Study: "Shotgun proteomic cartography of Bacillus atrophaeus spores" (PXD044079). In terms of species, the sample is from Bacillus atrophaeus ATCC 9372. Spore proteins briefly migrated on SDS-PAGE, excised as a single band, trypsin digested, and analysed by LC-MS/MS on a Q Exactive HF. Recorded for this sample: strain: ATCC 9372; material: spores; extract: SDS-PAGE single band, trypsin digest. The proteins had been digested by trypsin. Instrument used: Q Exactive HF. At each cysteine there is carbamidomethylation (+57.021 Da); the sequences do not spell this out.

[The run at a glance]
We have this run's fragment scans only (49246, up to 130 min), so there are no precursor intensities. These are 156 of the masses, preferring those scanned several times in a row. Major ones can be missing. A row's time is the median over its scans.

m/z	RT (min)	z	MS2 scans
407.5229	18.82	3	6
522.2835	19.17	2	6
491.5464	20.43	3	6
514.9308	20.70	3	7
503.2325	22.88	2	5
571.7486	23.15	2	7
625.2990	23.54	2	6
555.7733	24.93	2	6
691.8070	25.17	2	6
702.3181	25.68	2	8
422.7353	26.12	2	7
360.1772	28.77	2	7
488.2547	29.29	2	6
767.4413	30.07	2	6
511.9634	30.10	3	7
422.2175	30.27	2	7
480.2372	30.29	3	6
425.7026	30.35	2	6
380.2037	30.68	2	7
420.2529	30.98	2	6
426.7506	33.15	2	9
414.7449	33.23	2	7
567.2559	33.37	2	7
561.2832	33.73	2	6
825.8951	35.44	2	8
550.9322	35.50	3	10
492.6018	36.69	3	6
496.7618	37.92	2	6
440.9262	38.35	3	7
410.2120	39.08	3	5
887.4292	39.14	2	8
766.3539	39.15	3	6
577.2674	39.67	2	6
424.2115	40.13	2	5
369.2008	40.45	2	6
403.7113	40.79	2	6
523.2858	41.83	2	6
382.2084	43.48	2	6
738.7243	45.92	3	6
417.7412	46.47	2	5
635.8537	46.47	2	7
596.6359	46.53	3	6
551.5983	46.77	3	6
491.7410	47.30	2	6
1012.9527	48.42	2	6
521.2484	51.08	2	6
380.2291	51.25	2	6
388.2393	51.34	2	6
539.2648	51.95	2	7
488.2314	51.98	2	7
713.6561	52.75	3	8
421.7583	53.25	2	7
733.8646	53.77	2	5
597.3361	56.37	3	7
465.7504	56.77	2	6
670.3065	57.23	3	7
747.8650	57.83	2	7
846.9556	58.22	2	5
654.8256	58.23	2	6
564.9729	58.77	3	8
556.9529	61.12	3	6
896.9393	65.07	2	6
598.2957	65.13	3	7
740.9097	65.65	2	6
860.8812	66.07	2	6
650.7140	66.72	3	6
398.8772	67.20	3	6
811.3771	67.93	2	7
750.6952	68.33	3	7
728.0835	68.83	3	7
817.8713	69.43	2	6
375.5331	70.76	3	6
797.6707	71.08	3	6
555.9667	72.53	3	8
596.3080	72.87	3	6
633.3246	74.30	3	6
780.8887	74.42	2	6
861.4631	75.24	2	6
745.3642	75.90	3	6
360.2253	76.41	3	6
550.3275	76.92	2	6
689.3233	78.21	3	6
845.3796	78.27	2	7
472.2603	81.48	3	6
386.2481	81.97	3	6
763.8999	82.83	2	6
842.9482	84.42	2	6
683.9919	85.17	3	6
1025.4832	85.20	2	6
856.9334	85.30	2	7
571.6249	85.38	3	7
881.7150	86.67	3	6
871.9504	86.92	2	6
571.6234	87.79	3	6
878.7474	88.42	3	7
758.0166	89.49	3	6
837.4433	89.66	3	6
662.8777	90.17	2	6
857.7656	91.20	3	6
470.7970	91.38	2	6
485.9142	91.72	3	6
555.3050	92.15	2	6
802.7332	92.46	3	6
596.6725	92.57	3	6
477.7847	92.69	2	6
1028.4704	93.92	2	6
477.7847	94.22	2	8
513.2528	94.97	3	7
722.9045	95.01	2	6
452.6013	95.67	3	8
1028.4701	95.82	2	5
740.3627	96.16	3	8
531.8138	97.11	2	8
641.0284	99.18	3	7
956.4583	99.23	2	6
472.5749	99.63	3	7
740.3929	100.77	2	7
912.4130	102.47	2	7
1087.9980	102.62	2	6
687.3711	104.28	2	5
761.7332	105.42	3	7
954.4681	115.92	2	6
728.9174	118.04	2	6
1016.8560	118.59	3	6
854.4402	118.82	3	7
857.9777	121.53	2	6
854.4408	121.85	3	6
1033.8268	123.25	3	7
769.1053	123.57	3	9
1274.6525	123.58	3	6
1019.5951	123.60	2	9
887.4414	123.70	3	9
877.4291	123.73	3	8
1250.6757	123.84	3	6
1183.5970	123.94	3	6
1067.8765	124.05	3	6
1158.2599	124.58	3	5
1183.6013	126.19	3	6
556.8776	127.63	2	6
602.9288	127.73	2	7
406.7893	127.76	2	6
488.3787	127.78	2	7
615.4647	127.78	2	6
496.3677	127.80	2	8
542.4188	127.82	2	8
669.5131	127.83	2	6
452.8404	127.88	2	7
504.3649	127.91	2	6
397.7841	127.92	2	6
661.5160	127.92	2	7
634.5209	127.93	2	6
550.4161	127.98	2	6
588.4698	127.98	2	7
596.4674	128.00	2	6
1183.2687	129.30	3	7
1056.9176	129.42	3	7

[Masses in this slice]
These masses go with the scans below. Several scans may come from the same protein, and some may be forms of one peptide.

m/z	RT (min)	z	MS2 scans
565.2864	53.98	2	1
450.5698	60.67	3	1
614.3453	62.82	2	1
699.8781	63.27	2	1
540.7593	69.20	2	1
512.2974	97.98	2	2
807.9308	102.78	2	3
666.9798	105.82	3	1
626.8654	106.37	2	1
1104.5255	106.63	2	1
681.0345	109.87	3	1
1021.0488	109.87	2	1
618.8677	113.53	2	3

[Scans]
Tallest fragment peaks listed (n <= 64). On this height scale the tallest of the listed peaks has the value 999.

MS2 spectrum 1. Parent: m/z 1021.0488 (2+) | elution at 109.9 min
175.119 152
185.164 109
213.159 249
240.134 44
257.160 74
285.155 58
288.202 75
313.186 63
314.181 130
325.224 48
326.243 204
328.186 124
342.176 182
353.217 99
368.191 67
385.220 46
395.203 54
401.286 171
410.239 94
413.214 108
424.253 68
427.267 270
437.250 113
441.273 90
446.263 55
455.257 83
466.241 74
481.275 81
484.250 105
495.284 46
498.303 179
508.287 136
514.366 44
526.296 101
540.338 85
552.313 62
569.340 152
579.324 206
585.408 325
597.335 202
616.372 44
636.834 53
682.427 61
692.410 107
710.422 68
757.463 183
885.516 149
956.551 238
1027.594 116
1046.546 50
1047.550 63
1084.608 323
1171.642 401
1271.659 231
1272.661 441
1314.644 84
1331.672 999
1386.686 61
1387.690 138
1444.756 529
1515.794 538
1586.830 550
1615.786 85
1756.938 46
Top hit: GGGLGIAAICSGAAQGDAILIR (99%)
Source protein: acetyl-CoA C-acetyltransferase (BATR1942_10390, A0ABM5LYN8)
Interpreted peaks: 1331.672 (y_13), 1586.830 (y_16), 1515.794 (y_15), 1444.756 (y_14), 1171.642 (y_12), 585.408 (y_5), 1084.608 (y_11), 427.267 (a_6), 956.551 (y_9), 579.324 (b_8-18), 597.335 (b_8), 757.463 (y_7), 342.176 (b_5), 498.303 (a_7), 401.286 (y_3), 175.119 (y_1), 569.340 (a_8), 885.516 (y_8), 508.287 (b_7-18), 314.181 (a_5), 1027.594 (y_10), 437.250 (b_6-18), 692.410 (b_9-18), 526.296 (b_7), 1314.644 (y_13-17), 455.257 (b_6), 288.202 (y_2), 257.160 (a_4), 710.422 (b_9), 313.186 (internal-GIAA), 682.427 (y_6-18), 285.155 (b_4), 1756.938 (y_18), 514.366 (y_4)

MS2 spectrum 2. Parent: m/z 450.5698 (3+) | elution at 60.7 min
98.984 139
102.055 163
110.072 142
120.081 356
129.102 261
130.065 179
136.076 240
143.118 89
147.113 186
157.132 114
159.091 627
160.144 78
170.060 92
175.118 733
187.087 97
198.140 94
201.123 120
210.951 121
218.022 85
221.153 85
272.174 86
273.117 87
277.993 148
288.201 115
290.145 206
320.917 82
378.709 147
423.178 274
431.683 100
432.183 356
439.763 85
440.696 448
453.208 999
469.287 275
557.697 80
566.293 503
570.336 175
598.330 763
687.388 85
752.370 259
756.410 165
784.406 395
Top hit: IRQAEWLYDR (99%)
Source protein: Ribosomal-protein-serine N-acetyltransferase (BATR1942_00425, A0ABM5LT43)
Interpreted peaks: 453.208 (y_3), 598.330 (b_5), 175.118 (y_1), 159.091 (imm W), 566.293 (y_4), 784.406 (b_6), 469.287 (b_4), 752.370 (y_5), 136.076 (imm Y), 290.145 (y_2), 570.336 (a_5), 756.410 (a_6), 102.055 (imm E), 273.117 (y_2-17)

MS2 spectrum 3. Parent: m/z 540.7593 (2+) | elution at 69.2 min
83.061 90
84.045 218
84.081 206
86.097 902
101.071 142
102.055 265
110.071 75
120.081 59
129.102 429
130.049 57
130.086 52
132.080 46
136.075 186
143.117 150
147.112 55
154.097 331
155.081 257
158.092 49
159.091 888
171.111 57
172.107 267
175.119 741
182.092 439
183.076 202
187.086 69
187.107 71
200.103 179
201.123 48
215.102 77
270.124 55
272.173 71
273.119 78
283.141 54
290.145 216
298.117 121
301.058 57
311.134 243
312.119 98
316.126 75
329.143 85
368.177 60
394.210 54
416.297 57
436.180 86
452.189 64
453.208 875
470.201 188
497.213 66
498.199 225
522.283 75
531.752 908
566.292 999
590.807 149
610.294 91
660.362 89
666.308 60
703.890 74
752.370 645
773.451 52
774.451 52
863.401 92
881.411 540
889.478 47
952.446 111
Against scan 2, this peptide measures about 269.18 Da lighter. Shared peaks include that scan's y_1, y_2, y_3, y_4 and y_5. Shifted by that mass: that scan's b_4 to 200.103 (b_2 here), b_5 to 329.143 (b_3 here).
Top hit: QAEWLYDR (99%)
Source protein: Ribosomal-protein-serine N-acetyltransferase (BATR1942_00425, A0ABM5LT43)
Interpreted peaks: 566.292 (y_4), 531.752 (prec-18^2+), 86.097 (imm L/I), 159.091 (imm W), 453.208 (y_3), 175.119 (y_1), 752.370 (y_5), 881.411 (y_6), 182.092 (b_2-18), 172.107 (a_2), 102.055 (imm E), 311.134 (b_3-18), 498.199 (b_4-17), 84.045 (imm E-18), 290.145 (y_2), 183.076 (b_2-17), 136.075 (imm Y), 200.103 (b_2), 101.071 (a_1), 298.117 (internal-EW-18), 952.446 (y_7), 312.119 (b_3-17), 863.401 (y_6-18), 610.294 (b_5-18), 436.180 (y_3-17), 329.143 (b_3), 273.119 (y_2-17), 316.126 (internal-EW), 497.213 (b_4-18), 368.177 (y_5-17^2+), 158.092 (y_1-17)

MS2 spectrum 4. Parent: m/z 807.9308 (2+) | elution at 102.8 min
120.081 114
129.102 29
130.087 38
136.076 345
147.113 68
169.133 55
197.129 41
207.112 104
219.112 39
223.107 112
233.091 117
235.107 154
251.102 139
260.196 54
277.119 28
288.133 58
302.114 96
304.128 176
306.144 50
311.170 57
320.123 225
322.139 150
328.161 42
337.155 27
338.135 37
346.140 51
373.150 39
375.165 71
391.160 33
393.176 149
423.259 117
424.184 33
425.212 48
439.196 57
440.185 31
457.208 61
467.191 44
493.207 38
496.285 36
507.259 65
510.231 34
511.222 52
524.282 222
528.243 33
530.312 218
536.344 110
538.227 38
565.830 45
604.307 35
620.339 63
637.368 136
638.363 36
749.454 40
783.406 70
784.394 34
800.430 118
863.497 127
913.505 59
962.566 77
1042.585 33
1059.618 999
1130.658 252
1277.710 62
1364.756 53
Top hit: YSSFAPVNNVIYIK (99%)
Source protein: Putative phosphoesterase BATR1942_03595 (BATR1942_03595, A0ABM5LUZ7)
Interpreted peaks: 1059.618 (y_9), 136.076 (imm Y), 1130.658 (y_10), 320.123 (b_3-18), 524.282 (internal-PVNNV), 530.312 (y_9^2+), 304.128 (internal-SSF-18), 235.107 (internal-SF), 322.139 (internal-SSF), 393.176 (internal-SSFA), 251.102 (b_2), 637.368 (internal-PVNNVI), 863.497 (y_7), 423.259 (y_3), 233.091 (b_2-18), 120.081 (imm F), 223.107 (a_2), 536.344 (y_4), 207.112 (internal-SF-28), 962.566 (y_8), 147.113 (y_1), 288.133 (internal-SFA-18), 311.170 (internal-PVN), 169.133 (internal-PV-28), 260.196 (y_2), 1364.756 (y_12), 306.144 (internal-SFA), 425.212 (internal-PVNN), 565.830 (y_10^2+), 467.191 (b_4-18), 328.161 (internal-VNN), 197.129 (internal-PV), 749.454 (y_6), 219.112 (internal-FA), 538.227 (b_5-18), 130.087 (y_1-17), 338.135 (b_3), 1042.585 (y_9-17), 129.102 (y_1-18)

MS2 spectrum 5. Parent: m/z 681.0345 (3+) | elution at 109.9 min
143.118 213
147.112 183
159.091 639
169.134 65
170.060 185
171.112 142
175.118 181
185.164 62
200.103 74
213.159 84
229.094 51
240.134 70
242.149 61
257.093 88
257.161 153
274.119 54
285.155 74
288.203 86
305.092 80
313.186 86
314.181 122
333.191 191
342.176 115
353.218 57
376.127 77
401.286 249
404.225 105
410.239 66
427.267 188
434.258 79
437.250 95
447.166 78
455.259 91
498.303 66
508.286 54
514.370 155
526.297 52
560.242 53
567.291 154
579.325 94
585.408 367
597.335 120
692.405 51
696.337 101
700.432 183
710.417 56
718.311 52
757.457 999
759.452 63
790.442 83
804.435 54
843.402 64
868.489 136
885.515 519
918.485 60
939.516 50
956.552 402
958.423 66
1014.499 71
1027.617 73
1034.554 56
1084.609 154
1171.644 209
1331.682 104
The same neutral mass as scan 1, at another charge and at about the same time. Recurring here: that scan's y_4, y_5, y_7, y_8, y_9, y_11, y_12 and y_13.
Top hit: GGGLGIAAICSGAAQGDAILIR (99%)
Source protein: acetyl-CoA C-acetyltransferase (BATR1942_10390, A0ABM5LYN8)
Interpreted peaks: 757.457 (y_7), 885.515 (y_8), 956.552 (y_9), 585.408 (y_5), 401.286 (y_3), 143.118 (internal-GL-28), 1171.644 (y_12), 427.267 (a_6), 700.432 (y_6), 175.118 (y_1), 514.370 (y_4), 1084.609 (y_11), 257.161 (a_4), 171.112 (internal-GL), 868.489 (y_8-17), 314.181 (a_5), 597.335 (b_8), 342.176 (b_5), 1331.682 (y_13), 437.250 (b_6-18), 579.325 (b_8-18), 455.259 (b_6), 313.186 (internal-GIAA), 288.203 (y_2), 305.092 (internal-CSG), 434.258 (y_8-18^2+), 376.127 (internal-CSGA), 200.103 (internal-AQ), 285.155 (b_4), 1014.499 (b_12), 498.303 (a_7), 242.149 (internal-GIA), 710.417 (b_9), 508.286 (b_7-18), 274.119 (internal-IC), 526.297 (b_7), 692.405 (b_9-18), 939.516 (y_9-17)

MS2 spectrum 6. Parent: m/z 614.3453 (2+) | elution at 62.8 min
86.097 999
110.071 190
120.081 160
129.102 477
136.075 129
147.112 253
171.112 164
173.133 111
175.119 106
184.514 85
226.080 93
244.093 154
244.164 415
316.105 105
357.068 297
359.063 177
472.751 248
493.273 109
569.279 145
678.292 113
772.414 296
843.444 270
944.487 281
Top hit: LGITAAAHFAAGK (99%)
Source protein: Dipeptide epimerase (BATR1942_04175, A0ABN3Z702)
Interpreted peaks: 86.097 (imm L/I), 129.102 (y_1-18), 772.414 (y_8), 944.487 (y_10), 843.444 (y_9), 147.112 (y_1), 472.751 (y_10^2+), 110.071 (imm H), 171.112 (b_2), 120.081 (imm F), 493.273 (y_5)

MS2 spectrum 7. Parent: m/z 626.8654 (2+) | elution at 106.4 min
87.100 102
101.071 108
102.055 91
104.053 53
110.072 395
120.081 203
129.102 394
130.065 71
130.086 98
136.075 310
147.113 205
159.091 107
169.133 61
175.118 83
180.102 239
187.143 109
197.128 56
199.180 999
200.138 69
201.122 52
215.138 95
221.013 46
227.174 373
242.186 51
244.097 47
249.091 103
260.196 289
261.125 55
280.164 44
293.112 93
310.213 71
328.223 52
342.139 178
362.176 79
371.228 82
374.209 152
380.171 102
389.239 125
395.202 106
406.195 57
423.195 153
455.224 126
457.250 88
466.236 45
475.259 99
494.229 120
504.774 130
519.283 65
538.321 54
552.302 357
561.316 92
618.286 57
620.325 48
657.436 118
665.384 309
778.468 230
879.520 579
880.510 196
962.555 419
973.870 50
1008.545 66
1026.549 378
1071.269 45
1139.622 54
Top hit: ILM(+15.99)TLIYELK (99%)
Source protein: acetyl-CoA C-acetyltransferase (BATR1942_10390, A0ABM5LYN8)
Interpreted peaks: 199.180 (a_2), 879.520 (y_7), 962.555 (y_8-64), 129.102 (y_1-18), 1026.549 (y_8), 227.174 (b_2), 552.302 (y_4), 136.075 (imm Y), 665.384 (y_5), 260.196 (y_2), 778.468 (y_6), 147.113 (y_1), 374.209 (b_3), 504.774 (y_8-18^2+), 389.239 (y_3), 187.143 (internal-TL-28), 249.091 (internal-M(+15.99)T), 475.259 (b_4), 130.086 (y_1-17), 215.138 (internal-TL), 293.112 (internal-YE), 561.316 (y_9-18^2+), 102.055 (imm E), 457.250 (b_4-18), 371.228 (y_3-18), 310.213 (b_3-64), 1008.545 (y_8-18), 519.283 (internal-LIYE), 406.195 (internal-IYE), 197.128 (internal-TL-18), 261.125 (internal-LM(+15.99)), 1139.622 (y_9), 104.053 (imm M), 328.223 (internal-TLI), 242.186 (y_2-18)

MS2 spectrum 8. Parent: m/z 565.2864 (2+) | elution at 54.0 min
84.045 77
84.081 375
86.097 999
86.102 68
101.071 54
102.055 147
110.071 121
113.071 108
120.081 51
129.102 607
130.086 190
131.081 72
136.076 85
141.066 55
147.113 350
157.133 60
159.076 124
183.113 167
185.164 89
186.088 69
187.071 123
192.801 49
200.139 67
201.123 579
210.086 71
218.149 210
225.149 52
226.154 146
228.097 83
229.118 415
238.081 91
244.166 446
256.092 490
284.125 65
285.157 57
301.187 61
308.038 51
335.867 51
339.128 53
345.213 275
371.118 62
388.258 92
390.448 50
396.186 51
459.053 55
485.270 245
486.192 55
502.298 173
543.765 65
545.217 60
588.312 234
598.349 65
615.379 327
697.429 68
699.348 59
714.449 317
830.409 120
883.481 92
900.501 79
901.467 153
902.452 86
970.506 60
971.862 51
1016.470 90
Top hit: LDANQGWTPK (99%)
Source protein: Dipeptide epimerase (BATR1942_04175, A0ABN3Z702)
Interpreted peaks: 86.097 (imm L/I), 129.102 (y_1-18), 201.123 (a_2), 244.166 (y_2), 229.118 (b_2), 84.081 (imm K-17), 147.113 (y_1), 345.213 (y_3), 588.312 (y_5), 130.086 (y_1-17), 226.154 (y_2-18), 830.409 (y_7), 1016.470 (y_9), 84.045 (imm Q-17), 699.348 (y_6-17), 101.071 (imm Q), 396.186 (b_4-18)

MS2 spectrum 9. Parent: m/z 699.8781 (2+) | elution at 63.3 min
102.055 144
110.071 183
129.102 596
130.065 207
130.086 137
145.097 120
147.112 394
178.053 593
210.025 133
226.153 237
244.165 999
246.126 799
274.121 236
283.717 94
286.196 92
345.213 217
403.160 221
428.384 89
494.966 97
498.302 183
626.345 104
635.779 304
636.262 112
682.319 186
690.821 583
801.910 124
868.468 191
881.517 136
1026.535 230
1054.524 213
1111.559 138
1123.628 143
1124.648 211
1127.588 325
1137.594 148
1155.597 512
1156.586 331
Against scan 8, the neutral mass is about 269.18 Da heavier. Shared peaks include that scan's y_1, y_2 and y_3. Shifted by that mass: that scan's b_2 to 498.302 (b_4 here).
Top hit: LRLDANQGWTPK (90%)
Source protein: Dipeptide epimerase (BATR1942_04175, A0ABN3Z702)
Interpreted peaks: 244.165 (y_2), 129.102 (y_1-18), 1155.597 (b_10), 147.112 (y_1), 1127.588 (a_10), 226.153 (y_2-18), 345.213 (y_3), 1054.524 (b_9), 868.468 (b_8), 498.302 (b_4), 1137.594 (b_10-18), 1111.559 (y_10-18), 130.086 (y_1-17)

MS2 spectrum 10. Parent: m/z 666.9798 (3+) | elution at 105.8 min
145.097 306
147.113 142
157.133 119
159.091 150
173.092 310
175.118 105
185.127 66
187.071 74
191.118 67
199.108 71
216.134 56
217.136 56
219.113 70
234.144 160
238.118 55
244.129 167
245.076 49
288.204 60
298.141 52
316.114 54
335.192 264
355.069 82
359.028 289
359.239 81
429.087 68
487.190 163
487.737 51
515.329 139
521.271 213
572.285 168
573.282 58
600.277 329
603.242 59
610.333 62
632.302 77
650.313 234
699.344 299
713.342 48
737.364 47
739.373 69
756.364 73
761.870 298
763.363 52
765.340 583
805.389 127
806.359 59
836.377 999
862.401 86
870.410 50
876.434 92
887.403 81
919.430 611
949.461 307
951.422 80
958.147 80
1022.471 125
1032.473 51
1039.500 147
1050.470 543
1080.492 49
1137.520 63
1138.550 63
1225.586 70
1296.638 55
Top hit: YADHIVYGMLADEWTSK (99%)
Source protein: Ribosomal-protein-serine N-acetyltransferase (BATR1942_00425, A0ABM5LT43)
Interpreted peaks: 836.377 (y_7), 919.430 (b_8), 765.340 (y_6), 1050.470 (b_9), 600.277 (b_5), 949.461 (y_8), 699.344 (b_6), 335.192 (y_3), 650.313 (y_5), 521.271 (y_4), 572.285 (a_5), 487.190 (b_4), 234.144 (y_2), 147.113 (y_1), 1022.471 (a_9), 157.133 (internal-LA-28), 862.401 (b_7), 632.302 (y_5-18), 187.071 (internal-AD), 185.127 (internal-LA), 1137.520 (y_10), 216.134 (y_2-18), 316.114 (internal-ADE), 245.076 (internal-DE), 1080.492 (y_9)

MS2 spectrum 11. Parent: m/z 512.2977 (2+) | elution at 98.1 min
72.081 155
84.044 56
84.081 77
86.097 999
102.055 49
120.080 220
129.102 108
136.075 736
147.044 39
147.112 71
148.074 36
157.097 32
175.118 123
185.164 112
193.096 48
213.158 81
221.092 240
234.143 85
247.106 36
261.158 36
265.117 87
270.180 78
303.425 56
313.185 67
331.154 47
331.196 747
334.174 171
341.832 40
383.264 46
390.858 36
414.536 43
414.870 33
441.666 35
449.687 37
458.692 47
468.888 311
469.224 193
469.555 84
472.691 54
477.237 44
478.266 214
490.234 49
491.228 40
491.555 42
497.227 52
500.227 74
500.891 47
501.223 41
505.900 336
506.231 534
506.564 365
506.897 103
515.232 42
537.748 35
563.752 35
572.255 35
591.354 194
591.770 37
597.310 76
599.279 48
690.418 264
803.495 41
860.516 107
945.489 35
Top hit: YGIVLFPSK (99%)
Source protein: Putative phosphoesterase BATR1942_03595 (BATR1942_03595, A0ABM5LUZ7)
Interpreted peaks: 86.097 (imm L/I), 331.196 (y_3), 136.075 (imm Y), 690.418 (y_6), 221.092 (b_2), 120.080 (imm F), 478.266 (y_4), 591.354 (y_5), 334.174 (b_3), 72.081 (imm V), 185.164 (internal-IV-28), 129.102 (y_1-18), 860.516 (y_8), 234.143 (y_2), 213.158 (internal-IV), 270.180 (internal-GIV), 84.081 (imm K-17), 147.112 (y_1), 313.185 (y_3-18), 193.096 (a_2), 383.264 (internal-GIVL), 803.495 (y_7), 261.158 (internal-LF)

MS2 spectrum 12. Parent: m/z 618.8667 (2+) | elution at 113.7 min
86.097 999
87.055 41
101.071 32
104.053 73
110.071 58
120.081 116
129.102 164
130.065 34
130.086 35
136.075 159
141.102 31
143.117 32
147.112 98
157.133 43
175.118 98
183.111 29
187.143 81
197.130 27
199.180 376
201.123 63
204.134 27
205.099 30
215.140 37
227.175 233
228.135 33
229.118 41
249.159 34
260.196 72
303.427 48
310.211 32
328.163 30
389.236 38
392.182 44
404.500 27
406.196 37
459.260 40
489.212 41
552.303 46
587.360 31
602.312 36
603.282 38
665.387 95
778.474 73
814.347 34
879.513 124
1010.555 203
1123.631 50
Compared with scan 7, this peptide measures about 16.00 Da lighter. Recurring here: that scan's b_2, y_1, y_2, y_3, y_4, y_5, y_6 and y_7. Moved by the same mass: scan 7's b_4 to 459.260, y_8 to 1010.555, y_9 to 1123.631.
Top hit: ILMTLIYELK (99%)
Source protein: acetyl-CoA C-acetyltransferase (BATR1942_10390, A0ABM5LYN8)
Interpreted peaks: 86.097 (imm L/I), 199.180 (a_2), 227.175 (b_2), 1010.555 (y_8), 129.102 (y_1-18), 136.075 (imm Y), 879.513 (y_7), 147.112 (y_1), 665.387 (y_5), 187.143 (internal-TL-28), 104.053 (imm M), 778.474 (y_6), 260.196 (y_2), 1123.631 (y_9), 552.303 (y_4), 459.260 (b_4), 389.236 (y_3), 215.140 (internal-TL), 406.196 (internal-IYE), 130.086 (y_1-17), 197.130 (internal-TL-18)

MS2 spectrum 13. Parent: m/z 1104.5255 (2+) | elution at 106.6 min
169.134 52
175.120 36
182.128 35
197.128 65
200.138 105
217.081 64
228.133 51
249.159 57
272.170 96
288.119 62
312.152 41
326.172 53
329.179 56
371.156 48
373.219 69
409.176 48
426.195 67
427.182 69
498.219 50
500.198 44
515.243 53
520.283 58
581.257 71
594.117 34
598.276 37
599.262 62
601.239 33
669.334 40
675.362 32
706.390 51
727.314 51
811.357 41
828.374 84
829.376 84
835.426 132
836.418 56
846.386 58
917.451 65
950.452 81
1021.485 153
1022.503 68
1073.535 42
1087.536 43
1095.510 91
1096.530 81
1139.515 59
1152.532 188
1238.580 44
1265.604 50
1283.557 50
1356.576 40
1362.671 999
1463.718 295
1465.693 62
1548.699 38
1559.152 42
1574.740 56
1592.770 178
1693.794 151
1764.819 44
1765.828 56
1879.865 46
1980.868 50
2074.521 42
Top hit: QVTDATETPIMADESVFTPR (99%)
Source protein: Dipeptide epimerase (BATR1942_04175, A0ABN3Z702)
Interpreted peaks: 1362.671 (y_12), 1463.718 (y_13), 1152.532 (y_10), 1592.770 (y_14), 1021.485 (y_9), 1693.794 (y_15), 835.426 (y_7), 200.138 (a_2), 272.170 (y_2), 1095.510 (prec-18^2+), 829.376 (b_8-18 isotope), 828.374 (b_8-18), 950.452 (y_8), 427.182 (b_4-17), 373.219 (y_3), 426.195 (b_4-18), 217.081 (internal-TD), 599.262 (b_6-17), 288.119 (internal-TDA), 520.283 (y_4), 846.386 (b_8), 1765.828 (y_16 isotope), 329.179 (b_3), 1574.740 (y_14-18), 515.243 (b_5), 706.390 (y_6), 228.133 (b_2), 727.314 (b_7-18), 498.219 (b_5-17), 1265.604 (y_11), 1879.865 (y_17), 1764.819 (y_16), 312.152 (b_3-17), 1356.576 (b_13-17), 598.276 (b_6-18), 175.120 (y_1)

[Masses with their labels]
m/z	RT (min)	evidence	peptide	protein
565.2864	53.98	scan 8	LDANQGWTPK	Dipeptide epimerase (A0ABN3Z702)
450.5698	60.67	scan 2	IRQAEWLYDR	Ribosomal-protein-serine N-acetyltransferase (A0ABM5LT43)
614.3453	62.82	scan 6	LGITAAAHFAAGK	Dipeptide epimerase (A0ABN3Z702)
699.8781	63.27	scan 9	LRLDANQGWTPK	Dipeptide epimerase (A0ABN3Z702)
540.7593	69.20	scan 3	QAEWLYDR	Ribosomal-protein-serine N-acetyltransferase (A0ABM5LT43)
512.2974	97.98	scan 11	YGIVLFPSK	Putative phosphoesterase BATR1942_03595 (A0ABM5LUZ7)
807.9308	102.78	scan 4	YSSFAPVNNVIYIK	Putative phosphoesterase BATR1942_03595 (A0ABM5LUZ7)
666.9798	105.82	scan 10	YADHIVYGMLADEWTSK	Ribosomal-protein-serine N-acetyltransferase (A0ABM5LT43)
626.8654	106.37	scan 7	ILM(+15.99)TLIYELK	acetyl-CoA C-acetyltransferase (A0ABM5LYN8)
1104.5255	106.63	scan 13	QVTDATETPIMADESVFTPR	Dipeptide epimerase (A0ABN3Z702)
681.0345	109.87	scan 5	GGGLGIAAICSGAAQGDAILIR	acetyl-CoA C-acetyltransferase (A0ABM5LYN8)
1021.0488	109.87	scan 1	GGGLGIAAICSGAAQGDAILIR	acetyl-CoA C-acetyltransferase (A0ABM5LYN8)
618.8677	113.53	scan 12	ILMTLIYELK	acetyl-CoA C-acetyltransferase (A0ABM5LYN8)

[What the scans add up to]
- Scans 1, 5, 7 and 12: 2 peptides of acetyl-CoA C-acetyltransferase (BATR1942_10390, A0ABM5LYN8). These scans cover residues 358-367 and 370-391 of its 393 residues.
- Scans 2, 3 and 10: 3 peptides of Ribosomal-protein-serine N-acetyltransferase (BATR1942_00425, A0ABM5LT43). These scans cover residues 155-181 of its 181 residues.
- Scans 4 and 11: 2 peptides of Putative phosphoesterase BATR1942_03595 (BATR1942_03595, A0ABM5LUZ7). These scans cover residues 3-11 and 72-85 of its 171 residues.
- Scans 6, 8, 9 and 13: 4 peptides of Dipeptide epimerase (BATR1942_04175, A0ABN3Z702). These scans cover residues 188-199, 232-251 and 302-314 of its 366 residues.